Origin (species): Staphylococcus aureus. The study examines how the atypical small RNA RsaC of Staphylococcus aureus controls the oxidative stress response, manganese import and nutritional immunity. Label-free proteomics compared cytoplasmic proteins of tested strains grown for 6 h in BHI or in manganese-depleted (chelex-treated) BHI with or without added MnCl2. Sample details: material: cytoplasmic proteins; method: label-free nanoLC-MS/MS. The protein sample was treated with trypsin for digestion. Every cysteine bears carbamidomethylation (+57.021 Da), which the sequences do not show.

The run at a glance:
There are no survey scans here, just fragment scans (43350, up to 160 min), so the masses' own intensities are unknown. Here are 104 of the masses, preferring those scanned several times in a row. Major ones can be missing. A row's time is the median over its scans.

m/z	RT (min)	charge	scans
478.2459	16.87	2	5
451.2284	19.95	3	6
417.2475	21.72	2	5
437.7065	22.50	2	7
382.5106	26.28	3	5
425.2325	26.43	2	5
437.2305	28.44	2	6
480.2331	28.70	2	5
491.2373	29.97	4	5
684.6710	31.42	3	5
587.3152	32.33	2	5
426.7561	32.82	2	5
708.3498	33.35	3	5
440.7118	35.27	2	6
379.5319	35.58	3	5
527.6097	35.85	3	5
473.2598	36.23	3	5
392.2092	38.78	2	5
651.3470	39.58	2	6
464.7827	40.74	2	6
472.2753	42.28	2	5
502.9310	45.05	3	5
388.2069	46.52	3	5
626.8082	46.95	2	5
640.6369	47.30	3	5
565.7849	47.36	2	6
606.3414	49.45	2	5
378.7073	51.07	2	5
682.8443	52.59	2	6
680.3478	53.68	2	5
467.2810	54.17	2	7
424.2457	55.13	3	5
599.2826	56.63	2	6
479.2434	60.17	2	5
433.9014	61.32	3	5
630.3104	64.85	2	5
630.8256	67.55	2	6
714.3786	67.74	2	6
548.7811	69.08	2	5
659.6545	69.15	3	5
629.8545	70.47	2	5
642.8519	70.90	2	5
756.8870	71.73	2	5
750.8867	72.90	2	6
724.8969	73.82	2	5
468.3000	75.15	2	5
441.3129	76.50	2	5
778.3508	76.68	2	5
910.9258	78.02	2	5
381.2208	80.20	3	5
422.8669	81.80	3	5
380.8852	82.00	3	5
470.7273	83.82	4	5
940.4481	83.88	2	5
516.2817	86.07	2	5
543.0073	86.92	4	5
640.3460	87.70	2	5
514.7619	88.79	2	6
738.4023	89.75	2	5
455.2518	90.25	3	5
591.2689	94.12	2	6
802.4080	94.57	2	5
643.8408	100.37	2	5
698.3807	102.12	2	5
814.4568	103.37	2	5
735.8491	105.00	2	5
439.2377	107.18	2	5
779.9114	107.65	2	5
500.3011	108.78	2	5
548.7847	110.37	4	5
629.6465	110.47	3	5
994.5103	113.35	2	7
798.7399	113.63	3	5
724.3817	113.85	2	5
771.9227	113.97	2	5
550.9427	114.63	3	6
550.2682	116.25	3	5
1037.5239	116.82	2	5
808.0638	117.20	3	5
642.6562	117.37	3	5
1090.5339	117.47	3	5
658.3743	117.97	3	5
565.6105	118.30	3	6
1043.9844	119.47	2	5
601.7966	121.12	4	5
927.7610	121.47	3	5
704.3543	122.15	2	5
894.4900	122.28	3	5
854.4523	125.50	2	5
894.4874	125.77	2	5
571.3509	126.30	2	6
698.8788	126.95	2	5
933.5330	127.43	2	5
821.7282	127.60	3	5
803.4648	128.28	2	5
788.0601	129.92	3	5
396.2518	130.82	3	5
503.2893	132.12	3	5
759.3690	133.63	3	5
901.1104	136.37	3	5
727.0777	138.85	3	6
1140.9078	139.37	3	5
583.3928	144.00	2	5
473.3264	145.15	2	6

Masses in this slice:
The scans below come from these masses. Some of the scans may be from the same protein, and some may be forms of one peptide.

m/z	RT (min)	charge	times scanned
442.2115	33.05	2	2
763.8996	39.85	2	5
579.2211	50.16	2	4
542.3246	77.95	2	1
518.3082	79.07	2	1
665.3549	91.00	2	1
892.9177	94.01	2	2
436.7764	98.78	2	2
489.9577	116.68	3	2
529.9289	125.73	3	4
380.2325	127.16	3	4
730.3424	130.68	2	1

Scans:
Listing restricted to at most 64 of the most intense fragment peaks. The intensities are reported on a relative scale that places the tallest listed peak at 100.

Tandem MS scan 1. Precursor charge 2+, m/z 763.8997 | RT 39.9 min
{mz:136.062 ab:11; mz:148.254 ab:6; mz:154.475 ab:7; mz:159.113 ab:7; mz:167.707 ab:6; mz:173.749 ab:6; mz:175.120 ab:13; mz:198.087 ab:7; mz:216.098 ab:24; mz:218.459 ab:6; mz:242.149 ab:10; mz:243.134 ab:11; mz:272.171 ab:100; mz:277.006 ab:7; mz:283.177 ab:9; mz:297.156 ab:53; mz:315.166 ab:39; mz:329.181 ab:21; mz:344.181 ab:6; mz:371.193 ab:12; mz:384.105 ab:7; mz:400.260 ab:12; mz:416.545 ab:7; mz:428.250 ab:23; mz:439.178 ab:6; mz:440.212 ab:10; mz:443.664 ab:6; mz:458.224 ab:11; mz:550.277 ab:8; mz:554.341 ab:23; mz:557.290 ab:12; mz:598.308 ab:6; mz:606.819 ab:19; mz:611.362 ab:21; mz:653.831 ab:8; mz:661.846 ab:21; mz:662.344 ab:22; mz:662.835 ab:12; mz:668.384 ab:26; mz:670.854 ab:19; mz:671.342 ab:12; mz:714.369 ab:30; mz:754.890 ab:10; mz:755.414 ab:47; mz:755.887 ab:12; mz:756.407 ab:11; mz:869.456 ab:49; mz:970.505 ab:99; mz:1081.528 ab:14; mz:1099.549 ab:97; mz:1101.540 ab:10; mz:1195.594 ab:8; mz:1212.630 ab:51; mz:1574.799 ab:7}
Assignments: 159.113 a2; 175.120 y1; 198.087 int. SQ-H2O; 216.098 int. SQ; 242.149 int. QL; 243.134 int. LE; 272.171 y2; 283.177 int. PGK; 297.156 b3-H2O; 315.166 b3; 329.181 int. SQL; 344.181 int. LET; 371.193 int. QLE; 428.250 b4; 458.224 int. SQLE; 550.277 y11++; 554.341 y5; 557.290 b5; 598.308 y12-NH3++; 606.819 y12++; 611.362 y6; 661.846 y13-H2O++; 662.344 y13-H2O++ iso1; 668.384 y7; 670.854 y13++; 714.369 y14++; 754.890 precursor-H2O++; 755.414 y8; 869.456 y9; 970.505 y10; 1081.528 y11-H2O; 1099.549 y11; 1195.594 y12-NH3; 1212.630 y12
Peptide call: VSQLETNSGGPGKPR
Probability: 0.99
From: Poly(ribitol-phosphate) beta-N-acetylglucosaminyltransferase TarS (tarS, A0A0H3JPC6)

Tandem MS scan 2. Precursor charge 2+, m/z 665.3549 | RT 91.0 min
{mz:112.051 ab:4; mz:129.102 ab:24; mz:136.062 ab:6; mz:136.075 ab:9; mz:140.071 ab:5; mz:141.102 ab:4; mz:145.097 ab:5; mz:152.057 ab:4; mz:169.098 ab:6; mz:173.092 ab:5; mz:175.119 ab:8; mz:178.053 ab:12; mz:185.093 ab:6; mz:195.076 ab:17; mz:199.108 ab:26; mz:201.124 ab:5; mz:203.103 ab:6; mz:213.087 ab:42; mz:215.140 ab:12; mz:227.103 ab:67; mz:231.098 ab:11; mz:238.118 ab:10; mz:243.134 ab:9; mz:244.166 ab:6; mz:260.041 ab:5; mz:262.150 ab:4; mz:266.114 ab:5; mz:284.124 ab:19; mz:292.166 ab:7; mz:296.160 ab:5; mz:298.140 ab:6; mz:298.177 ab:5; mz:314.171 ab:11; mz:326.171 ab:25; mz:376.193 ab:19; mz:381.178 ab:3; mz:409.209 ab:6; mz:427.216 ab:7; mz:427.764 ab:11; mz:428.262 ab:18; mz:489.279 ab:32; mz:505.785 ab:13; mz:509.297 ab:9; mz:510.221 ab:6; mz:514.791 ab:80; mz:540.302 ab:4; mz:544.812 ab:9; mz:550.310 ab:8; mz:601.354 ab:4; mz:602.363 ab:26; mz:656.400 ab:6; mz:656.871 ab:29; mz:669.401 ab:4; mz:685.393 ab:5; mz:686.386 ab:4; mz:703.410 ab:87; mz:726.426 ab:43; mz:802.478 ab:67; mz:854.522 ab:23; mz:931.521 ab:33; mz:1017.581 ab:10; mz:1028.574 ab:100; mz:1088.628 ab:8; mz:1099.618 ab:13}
Assignments: 141.102 int. AP-CO; 145.097 int. TA-CO; 169.098 int. AP; 173.092 int. TA; 175.119 y1; 199.108 int. PE-CO; 201.124 int. VT; 203.103 a2; 213.087 b2-H2O; 215.140 int. TL; 227.103 int. PE; 231.098 b2; 262.150 y2; 284.124 b3-H2O; 298.140 int. APE; 326.171 int. PEV; 376.193 y3; 381.178 b4-H2O; 427.216 int. PEVT; 489.279 y4; 505.785 y9-H2O++; 510.221 b5-H2O; 514.791 y9++; 540.302 int. PEVTL; 550.310 y10++; 602.363 y5; 685.393 y6-H2O; 686.386 y6-NH3; 703.410 y6; 802.478 y7; 931.521 y8; 1028.574 y9; 1099.618 y10
Peptide call: ETAPEVTLLNSR
Probability: 0.99
From: Poly(ribitol-phosphate) beta-N-acetylglucosaminyltransferase TarS (tarS, A0A0H3JPC6)
Likely interfering peptide: ELAYKGQIPGVR/2 at m/z 665.88, with 243.134 b2; 314.171 b3; 428.262 y4; 669.401 y6; 726.426 y7; 854.522 y8; 1017.581 y9; 1088.628 y10

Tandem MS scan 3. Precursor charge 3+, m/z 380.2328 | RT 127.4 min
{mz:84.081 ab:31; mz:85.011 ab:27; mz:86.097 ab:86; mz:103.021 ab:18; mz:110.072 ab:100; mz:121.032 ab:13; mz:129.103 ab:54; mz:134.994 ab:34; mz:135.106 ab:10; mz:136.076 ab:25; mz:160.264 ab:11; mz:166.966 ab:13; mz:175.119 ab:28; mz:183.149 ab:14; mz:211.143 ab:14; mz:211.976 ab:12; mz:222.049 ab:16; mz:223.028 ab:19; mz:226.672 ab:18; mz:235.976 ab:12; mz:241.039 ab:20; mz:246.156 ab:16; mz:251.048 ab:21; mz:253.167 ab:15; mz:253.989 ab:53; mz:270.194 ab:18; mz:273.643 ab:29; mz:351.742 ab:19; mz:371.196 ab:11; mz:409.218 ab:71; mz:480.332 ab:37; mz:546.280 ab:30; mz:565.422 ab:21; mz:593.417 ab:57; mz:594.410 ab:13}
Assignments: 86.097 immonium L/I; 110.072 immonium H; 136.076 immonium Y; 175.119 y1; 183.149 int. PL-CO; 211.143 int. PL; 246.156 y2; 253.167 b2-NH3; 270.194 b2; 273.643 y4++; 409.218 y3; 480.332 b4; 546.280 y4; 565.422 a5; 593.417 b5
Peptide call: LRPLLHYAR
Probability: 0.99
From: Poly(ribitol-phosphate) beta-N-acetylglucosaminyltransferase TarS (tarS, A0A0H3JPC6)

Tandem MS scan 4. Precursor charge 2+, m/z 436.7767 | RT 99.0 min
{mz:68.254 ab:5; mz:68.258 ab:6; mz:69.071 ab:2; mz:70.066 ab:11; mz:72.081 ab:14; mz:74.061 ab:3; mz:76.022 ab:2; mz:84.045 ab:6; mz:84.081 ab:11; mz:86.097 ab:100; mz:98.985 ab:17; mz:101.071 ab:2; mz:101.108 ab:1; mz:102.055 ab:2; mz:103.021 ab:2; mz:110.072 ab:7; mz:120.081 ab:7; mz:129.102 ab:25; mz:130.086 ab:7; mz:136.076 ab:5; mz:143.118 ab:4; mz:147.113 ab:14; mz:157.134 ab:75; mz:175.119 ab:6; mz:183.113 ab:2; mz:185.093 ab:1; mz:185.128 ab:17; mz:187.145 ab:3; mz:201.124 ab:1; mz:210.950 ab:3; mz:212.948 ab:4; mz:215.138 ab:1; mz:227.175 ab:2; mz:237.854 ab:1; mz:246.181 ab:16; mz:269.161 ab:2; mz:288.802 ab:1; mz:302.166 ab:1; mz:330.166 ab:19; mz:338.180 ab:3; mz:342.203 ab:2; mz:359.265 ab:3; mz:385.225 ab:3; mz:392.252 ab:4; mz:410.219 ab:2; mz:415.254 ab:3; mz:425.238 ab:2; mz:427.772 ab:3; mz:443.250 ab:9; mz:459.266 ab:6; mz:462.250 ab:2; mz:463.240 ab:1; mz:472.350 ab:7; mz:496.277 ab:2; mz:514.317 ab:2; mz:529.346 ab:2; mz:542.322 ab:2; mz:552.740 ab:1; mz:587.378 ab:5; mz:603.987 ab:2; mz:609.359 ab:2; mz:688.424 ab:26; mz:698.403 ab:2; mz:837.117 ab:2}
Assignments: 72.081 immonium V; 74.061 immonium T; 84.081 immonium K-NH3; 86.097 immonium L/I; 101.108 immonium K; 129.102 y1-H2O; 130.086 y1-NH3; 147.113 y1; 157.134 a2; 185.128 b2; 187.145 int. LT-CO; 215.138 int. LT; 227.175 int. LI; 246.181 y2; 330.166 int. LTD; 342.203 int. DLI; 359.265 y3; 392.252 y7-H2O++; 427.772 precursor-H2O++; 443.250 int. LTDL; 472.350 y4; 496.277 b5-H2O; 587.378 y5; 609.359 b6-H2O; 688.424 y6
Peptide call: ALTDLIVK
Probability: 0.99
From: O-acetyltransferase OatA (oatA, Q99R71)

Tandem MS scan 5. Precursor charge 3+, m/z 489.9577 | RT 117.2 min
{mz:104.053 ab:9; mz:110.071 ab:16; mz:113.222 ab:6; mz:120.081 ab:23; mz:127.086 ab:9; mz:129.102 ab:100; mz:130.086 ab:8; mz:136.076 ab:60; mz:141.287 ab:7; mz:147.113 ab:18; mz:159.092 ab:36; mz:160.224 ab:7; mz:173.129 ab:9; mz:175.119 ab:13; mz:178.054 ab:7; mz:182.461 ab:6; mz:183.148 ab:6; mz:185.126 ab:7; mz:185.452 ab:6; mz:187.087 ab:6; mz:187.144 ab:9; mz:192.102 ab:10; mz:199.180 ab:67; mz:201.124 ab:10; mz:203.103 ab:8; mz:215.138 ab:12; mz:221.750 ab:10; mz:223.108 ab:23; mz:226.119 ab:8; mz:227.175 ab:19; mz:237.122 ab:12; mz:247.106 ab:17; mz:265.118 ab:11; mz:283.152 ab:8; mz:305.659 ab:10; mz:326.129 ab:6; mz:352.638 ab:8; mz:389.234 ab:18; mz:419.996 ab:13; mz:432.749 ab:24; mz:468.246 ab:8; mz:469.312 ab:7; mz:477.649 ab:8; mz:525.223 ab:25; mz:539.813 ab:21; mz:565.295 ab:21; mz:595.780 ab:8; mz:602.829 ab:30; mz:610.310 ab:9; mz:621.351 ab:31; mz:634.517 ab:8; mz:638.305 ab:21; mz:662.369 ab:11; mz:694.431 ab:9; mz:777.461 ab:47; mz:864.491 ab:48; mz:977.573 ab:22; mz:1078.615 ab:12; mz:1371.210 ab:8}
Assignments: 136.076 immonium Y; 175.119 y1; 199.180 a2; 227.175 b2; 389.234 y6++; 432.749 y7++; 539.813 y9++; 621.351 y10++; 777.461 y6; 864.491 y7; 977.573 y8; 1078.615 y9
Peptide call: IIYTLSPTKIYR
Probability: 0.99
From: Poly(ribitol-phosphate) beta-N-acetylglucosaminyltransferase TarS (tarS, A0A0H3JPC6)

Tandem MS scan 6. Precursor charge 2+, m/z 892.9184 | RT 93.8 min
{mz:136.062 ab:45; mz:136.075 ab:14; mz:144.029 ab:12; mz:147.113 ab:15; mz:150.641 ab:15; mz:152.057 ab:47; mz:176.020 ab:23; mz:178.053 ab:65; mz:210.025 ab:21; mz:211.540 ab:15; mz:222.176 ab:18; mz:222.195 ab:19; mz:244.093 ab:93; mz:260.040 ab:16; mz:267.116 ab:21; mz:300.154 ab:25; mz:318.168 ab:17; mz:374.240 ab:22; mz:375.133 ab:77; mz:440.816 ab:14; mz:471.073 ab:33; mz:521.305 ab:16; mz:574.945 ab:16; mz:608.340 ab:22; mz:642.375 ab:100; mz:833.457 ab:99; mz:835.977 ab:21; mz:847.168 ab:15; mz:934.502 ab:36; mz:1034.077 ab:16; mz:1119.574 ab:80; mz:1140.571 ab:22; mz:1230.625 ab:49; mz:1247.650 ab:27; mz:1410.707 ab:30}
Assignments: 136.075 immonium Y; 147.113 y1; 244.093 b2; 374.240 y3; 375.133 b3; 521.305 y4; 608.340 y5; 833.457 y7; 934.502 y8; 1119.574 y10; 1230.625 y11-NH3; 1247.650 y11; 1410.707 y12
Peptide call: NEMYQGQTPQSFNIK
Probability: 0.99
From: Ribitol-5-phosphate cytidylyltransferase 2 (tarI2, P65176)

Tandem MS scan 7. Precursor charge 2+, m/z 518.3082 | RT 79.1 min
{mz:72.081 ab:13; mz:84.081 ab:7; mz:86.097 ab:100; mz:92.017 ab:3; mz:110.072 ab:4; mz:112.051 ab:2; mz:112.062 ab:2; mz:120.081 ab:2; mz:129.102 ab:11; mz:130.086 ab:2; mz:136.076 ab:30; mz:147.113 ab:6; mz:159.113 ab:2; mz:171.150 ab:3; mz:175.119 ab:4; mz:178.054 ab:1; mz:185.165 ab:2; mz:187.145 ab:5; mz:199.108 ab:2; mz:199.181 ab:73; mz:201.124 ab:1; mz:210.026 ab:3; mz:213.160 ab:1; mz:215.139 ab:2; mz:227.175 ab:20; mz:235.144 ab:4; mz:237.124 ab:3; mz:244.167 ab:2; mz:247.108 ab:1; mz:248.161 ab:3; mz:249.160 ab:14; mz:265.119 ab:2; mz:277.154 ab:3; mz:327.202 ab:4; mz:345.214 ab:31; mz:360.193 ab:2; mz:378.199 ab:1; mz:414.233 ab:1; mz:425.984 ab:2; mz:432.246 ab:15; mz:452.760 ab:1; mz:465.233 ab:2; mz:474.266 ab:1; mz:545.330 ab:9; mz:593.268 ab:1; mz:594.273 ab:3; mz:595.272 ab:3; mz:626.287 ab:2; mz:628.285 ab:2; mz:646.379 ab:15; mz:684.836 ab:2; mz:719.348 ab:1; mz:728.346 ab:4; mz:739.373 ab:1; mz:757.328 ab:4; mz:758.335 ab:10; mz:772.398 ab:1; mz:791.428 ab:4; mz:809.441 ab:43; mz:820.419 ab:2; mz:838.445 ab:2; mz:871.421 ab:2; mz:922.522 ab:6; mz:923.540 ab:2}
Compared with scan 5, this peptide measures about 432.25 Da lighter. Recurring here: that scan's b2. Shifted by that mass: scan 5's y6 to 345.214 (y3 here), y7 to 432.246 (y4 here), y8 to 545.330 (y5 here), y9 to 646.379 (y6 here).
Assignments: 84.081 immonium K-NH3; 86.097 immonium L/I; 129.102 y1-H2O; 130.086 y1-NH3; 136.076 immonium Y; 147.113 y1; 187.145 int. TL-CO; 199.108 int. PT; 199.181 a2; 201.124 int. LS; 215.139 int. TL; 227.175 b2; 237.124 int. YT-CO; 247.108 int. YT-H2O; 248.161 y2; 249.160 int. IY-CO; 265.119 int. YT; 277.154 int. IY; 327.202 y3-H2O; 345.214 y3; 414.233 y4-H2O; 432.246 y4; 452.760 y8-H2O++; 465.233 int. YTLS; 545.330 y5; 646.379 y6; 791.428 y7-H2O; 809.441 y7; 922.522 y8
Peptide call: IIYTLSPTK
Probability: 0.99
From: Poly(ribitol-phosphate) beta-N-acetylglucosaminyltransferase TarS (tarS, A0A0H3JPC6)

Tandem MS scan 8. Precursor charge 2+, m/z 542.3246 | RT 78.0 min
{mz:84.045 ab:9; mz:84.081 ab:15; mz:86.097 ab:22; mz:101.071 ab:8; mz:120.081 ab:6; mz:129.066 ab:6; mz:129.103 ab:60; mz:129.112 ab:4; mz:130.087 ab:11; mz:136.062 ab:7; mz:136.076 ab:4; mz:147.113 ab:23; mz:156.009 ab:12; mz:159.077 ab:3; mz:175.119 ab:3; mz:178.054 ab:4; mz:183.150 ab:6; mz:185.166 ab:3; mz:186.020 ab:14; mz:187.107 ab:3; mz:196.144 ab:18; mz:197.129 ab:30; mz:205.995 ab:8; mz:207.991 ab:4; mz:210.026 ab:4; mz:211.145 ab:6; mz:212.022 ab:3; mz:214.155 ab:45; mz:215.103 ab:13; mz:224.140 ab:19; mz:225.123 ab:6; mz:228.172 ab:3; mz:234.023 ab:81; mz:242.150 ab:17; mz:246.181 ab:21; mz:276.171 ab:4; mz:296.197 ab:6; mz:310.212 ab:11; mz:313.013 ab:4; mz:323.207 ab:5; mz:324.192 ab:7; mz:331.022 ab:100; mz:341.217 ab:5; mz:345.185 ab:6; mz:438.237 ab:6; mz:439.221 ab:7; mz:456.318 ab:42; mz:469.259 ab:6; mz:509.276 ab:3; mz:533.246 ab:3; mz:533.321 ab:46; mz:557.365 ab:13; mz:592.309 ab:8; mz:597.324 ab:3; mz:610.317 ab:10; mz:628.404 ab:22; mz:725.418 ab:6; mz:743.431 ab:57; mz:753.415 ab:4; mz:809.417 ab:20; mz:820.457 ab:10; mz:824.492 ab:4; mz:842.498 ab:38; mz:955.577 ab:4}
Assignments: 84.045 immonium Q-NH3; 84.081 immonium K-NH3; 86.097 immonium L/I; 101.071 a1; 129.103 y1-H2O; 130.087 y1-NH3; 147.113 y1; 183.150 int. PI-CO; 187.107 int. VD-CO; 211.145 int. PI; 214.155 a2; 215.103 int. VD; 224.140 b2-H2O; 225.123 b2-NH3; 228.172 y2-H2O; 242.150 b2; 246.181 y2; 310.212 int. PIV; 323.207 b3-H2O; 324.192 b3-NH3; 341.217 b3; 438.237 b4-H2O; 439.221 b4-NH3; 456.318 y4; 509.276 b5-H2O; 533.321 precursor-H2O++; 557.365 y5; 610.317 b6-H2O; 628.404 y6; 725.418 y7-H2O; 743.431 y7; 820.457 b8-H2O; 824.492 y8-H2O; 842.498 y8; 955.577 y9
Peptide call: QLVDATPIVK
Probability: 0.99
From: O-acetyltransferase OatA (oatA, Q99R71)

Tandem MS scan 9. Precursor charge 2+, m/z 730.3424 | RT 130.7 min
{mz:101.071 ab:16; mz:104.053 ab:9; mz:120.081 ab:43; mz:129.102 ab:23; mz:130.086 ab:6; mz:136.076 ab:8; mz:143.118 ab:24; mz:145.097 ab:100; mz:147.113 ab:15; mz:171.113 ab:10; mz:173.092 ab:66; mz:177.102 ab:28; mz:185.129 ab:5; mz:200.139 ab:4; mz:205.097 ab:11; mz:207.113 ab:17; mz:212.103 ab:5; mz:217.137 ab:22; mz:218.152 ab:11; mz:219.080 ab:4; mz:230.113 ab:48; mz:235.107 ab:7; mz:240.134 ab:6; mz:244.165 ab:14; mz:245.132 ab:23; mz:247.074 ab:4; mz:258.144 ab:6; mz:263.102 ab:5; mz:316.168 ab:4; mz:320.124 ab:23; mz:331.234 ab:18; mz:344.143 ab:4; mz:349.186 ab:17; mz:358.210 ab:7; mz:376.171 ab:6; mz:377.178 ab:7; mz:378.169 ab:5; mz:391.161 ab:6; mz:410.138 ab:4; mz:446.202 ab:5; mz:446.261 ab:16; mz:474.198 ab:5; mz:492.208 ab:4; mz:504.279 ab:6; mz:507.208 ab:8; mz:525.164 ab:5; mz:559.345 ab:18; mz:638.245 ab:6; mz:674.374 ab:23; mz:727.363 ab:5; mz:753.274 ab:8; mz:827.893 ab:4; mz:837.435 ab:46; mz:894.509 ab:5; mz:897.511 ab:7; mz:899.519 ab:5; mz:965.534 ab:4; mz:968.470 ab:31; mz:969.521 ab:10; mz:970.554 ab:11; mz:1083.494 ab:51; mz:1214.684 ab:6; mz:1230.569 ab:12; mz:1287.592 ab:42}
Assignments: 104.053 immonium M; 120.081 immonium F; 129.102 y1-H2O; 130.086 y1-NH3; 136.076 immonium Y; 145.097 a2; 147.113 y1; 173.092 b2; 177.102 int. GF-CO; 185.129 int. LA; 200.139 y2-H2O; 205.097 int. GF; 212.103 b3-H2O; 218.152 y2; 219.080 int. DM-CO; 230.113 b3; 235.107 int. FD-CO; 247.074 int. DM; 263.102 int. FD; 320.124 int. GFD; 331.234 y3; 344.143 int. DLD; 349.186 a4; 377.178 b4; 391.161 int. AGFD; 410.138 int. DMY; 446.261 y4; 474.198 b5-H2O; 492.208 b5; 507.208 int. YDLD; 525.164 int. DMYD; 559.345 y5; 674.374 y6; 837.435 y7; 968.470 y8; 1083.494 y9; 1230.569 y10; 1287.592 y11
Peptide call: TAGFDMYDLDLAK
Probability: 0.99
From: D-lactate dehydrogenase (ldhD, P72357)

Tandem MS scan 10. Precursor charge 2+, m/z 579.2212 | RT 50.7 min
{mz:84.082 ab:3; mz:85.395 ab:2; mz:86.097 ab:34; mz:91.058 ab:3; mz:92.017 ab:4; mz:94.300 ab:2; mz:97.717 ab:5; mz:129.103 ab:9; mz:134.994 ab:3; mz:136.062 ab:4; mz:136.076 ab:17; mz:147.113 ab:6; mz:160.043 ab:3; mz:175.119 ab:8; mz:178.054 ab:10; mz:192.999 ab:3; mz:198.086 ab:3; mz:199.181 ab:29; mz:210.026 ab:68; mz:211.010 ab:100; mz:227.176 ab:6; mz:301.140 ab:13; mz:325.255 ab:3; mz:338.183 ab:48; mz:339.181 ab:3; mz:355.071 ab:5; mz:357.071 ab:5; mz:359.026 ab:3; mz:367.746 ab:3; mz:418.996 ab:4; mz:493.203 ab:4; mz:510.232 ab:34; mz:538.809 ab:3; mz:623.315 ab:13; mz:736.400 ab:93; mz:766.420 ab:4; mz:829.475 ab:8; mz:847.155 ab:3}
Assignments: none
Peptide call: no confident match

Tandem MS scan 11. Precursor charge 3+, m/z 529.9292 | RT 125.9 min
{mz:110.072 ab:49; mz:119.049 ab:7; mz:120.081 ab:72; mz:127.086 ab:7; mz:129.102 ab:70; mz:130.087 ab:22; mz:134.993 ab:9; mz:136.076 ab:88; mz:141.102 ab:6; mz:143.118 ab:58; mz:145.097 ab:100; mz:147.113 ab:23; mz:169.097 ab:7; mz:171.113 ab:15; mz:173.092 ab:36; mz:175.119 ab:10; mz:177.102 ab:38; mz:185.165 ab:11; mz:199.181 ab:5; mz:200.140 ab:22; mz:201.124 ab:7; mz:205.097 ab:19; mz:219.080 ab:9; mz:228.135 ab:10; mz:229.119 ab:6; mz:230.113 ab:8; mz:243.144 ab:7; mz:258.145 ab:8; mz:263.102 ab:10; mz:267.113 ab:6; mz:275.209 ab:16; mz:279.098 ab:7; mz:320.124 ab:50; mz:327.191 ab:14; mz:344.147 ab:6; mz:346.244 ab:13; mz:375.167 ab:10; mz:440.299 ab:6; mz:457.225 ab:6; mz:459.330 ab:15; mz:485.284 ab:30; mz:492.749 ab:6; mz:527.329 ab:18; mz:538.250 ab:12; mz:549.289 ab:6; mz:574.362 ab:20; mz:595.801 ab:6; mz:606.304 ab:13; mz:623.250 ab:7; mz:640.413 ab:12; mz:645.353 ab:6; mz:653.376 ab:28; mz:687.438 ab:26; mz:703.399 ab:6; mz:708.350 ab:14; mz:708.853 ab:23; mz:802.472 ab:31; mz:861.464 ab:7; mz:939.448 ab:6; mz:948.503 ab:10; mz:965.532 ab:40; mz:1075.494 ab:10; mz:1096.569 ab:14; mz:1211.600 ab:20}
Relative to scan 9, the neutral mass is about 128.10 Da heavier. The peaks in common include scan 9's b2, b3 and y1. Shifted by that mass: scan 9's y2 to 346.244 (y3 here), y3 to 459.330 (y4 here), y4 to 574.362 (y5 here), y5 to 687.438 (y6 here), y6 to 802.472 (y7 here).
Assignments: 120.081 immonium F; 129.102 y1-H2O; 130.087 y1-NH3; 136.076 immonium Y; 145.097 a2; 147.113 y1; 173.092 b2; 177.102 int. GF-CO; 200.140 int. AK; 201.124 int. DL-CO; 205.097 int. GF; 229.119 int. DL; 230.113 b3; 263.102 int. FD; 275.209 y2; 279.098 int. YD; 320.124 int. GFD; 344.147 int. DLD; 346.244 y3; 459.330 y4; 574.362 y5; 606.304 y10++; 623.250 b6; 687.438 y6; 708.350 y12++; 708.853 y12++ iso1; 802.472 y7; 948.503 y8-NH3; 965.532 y8; 1096.569 y9; 1211.600 y10
Peptide call: TAGFDMYDLDLAKK
Probability: 0.99
From: D-lactate dehydrogenase (ldhD, P72357)

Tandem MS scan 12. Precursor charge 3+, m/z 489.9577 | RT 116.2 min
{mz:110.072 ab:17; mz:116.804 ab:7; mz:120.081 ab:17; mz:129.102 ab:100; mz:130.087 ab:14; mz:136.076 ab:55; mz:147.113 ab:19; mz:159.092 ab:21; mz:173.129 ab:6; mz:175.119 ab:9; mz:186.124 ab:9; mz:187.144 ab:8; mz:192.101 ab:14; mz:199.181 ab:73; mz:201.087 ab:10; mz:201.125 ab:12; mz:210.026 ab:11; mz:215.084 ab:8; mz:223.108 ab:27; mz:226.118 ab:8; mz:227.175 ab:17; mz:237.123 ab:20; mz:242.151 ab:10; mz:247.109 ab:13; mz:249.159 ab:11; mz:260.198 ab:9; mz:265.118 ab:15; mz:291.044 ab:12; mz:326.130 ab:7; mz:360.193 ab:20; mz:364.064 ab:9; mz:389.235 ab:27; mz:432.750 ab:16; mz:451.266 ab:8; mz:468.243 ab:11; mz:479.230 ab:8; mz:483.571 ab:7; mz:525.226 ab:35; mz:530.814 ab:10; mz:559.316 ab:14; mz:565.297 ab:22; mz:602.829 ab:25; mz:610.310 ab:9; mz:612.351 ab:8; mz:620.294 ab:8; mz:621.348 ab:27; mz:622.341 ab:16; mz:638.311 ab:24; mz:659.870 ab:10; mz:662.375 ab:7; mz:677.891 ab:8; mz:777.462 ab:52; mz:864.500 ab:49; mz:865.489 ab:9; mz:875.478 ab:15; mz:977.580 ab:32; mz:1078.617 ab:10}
Same precursor as scan 5. The peaks in common include that scan's y1, y6, y6++, y7, y7++, y8, y9 and y10++.
Assignments: 136.076 immonium Y; 175.119 y1; 199.181 a2; 227.175 b2; 389.235 y6++; 432.750 y7++; 451.266 y3; 530.814 y9-H2O++; 621.348 y10++; 677.891 y11++; 777.462 y6; 864.500 y7; 977.580 y8; 1078.617 y9
Peptide call: IIYTLSPTKIYR
Probability: 0.99
From: Poly(ribitol-phosphate) beta-N-acetylglucosaminyltransferase TarS (tarS, A0A0H3JPC6)

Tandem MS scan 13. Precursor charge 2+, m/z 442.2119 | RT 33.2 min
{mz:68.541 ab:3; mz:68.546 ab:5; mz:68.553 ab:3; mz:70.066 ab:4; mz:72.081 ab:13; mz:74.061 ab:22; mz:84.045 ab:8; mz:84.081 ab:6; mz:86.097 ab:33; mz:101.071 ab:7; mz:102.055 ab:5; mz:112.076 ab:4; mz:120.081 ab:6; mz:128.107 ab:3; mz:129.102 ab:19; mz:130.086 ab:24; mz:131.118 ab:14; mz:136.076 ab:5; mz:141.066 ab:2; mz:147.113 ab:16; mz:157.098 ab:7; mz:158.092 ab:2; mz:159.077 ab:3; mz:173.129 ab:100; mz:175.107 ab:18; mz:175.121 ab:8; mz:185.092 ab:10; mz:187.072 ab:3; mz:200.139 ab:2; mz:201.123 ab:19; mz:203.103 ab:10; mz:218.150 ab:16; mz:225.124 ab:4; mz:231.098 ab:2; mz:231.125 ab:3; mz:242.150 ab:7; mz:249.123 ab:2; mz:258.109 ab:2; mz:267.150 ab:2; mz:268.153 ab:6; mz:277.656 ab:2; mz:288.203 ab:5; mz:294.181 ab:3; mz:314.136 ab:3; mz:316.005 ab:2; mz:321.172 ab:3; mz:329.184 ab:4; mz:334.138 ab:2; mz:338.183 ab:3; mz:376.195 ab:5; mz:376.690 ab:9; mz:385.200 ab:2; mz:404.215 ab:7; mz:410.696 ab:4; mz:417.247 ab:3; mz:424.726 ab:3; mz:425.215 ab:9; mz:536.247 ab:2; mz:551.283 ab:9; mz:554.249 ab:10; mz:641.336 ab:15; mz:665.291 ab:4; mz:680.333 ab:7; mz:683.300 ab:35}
Assignments: 72.081 immonium V; 74.061 a1; 84.045 immonium E-H2O; 102.055 immonium E; 136.076 immonium Y; 158.092 y1-NH3; 173.129 a2; 175.121 y1; 201.123 b2; 338.183 y2; 425.215 y3; 536.247 y4-H2O; 665.291 y5-H2O; 683.300 y5
Peptide call: TVEESYR
Probability: 0.99
From: Poly(ribitol-phosphate) beta-N-acetylglucosaminyltransferase TarS (tarS, A0A0H3JPC6)

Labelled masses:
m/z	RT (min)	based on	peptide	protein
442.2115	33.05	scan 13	TVEESYR	tarS
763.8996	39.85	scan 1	VSQLETNSGGPGKPR	tarS
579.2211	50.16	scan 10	not assigned	-
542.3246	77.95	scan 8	QLVDATPIVK	oatA
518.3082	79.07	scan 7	IIYTLSPTK	tarS
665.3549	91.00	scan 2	ETAPEVTLLNSR	tarS
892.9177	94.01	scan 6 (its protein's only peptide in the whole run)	NEMYQGQTPQSFNIK	tarI2 (rests on one peptide)
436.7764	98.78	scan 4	ALTDLIVK	oatA
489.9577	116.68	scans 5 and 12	IIYTLSPTKIYR	tarS
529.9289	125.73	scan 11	TAGFDMYDLDLAKK	ldhD
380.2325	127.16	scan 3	LRPLLHYAR	tarS
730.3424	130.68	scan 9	TAGFDMYDLDLAK	ldhD

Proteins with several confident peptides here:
- Scans 1, 2, 3, 5, 7, 12 and 13: 6 peptides of Poly(ribitol-phosphate) beta-N-acetylglucosaminyltransferase TarS (tarS, A0A0H3JPC6). These scans cover residues 62-76, 136-159, 298-306 and 315-321 of its 573 residues.
- Scans 4 and 8: 2 peptides of O-acetyltransferase OatA (oatA, Q99R71). These scans cover residues 478-487 and 586-593 of its 603 residues.
- Scans 9 and 11: 2 peptides of D-lactate dehydrogenase (ldhD, P72357). These scans cover residues 77-90 of its 330 residues.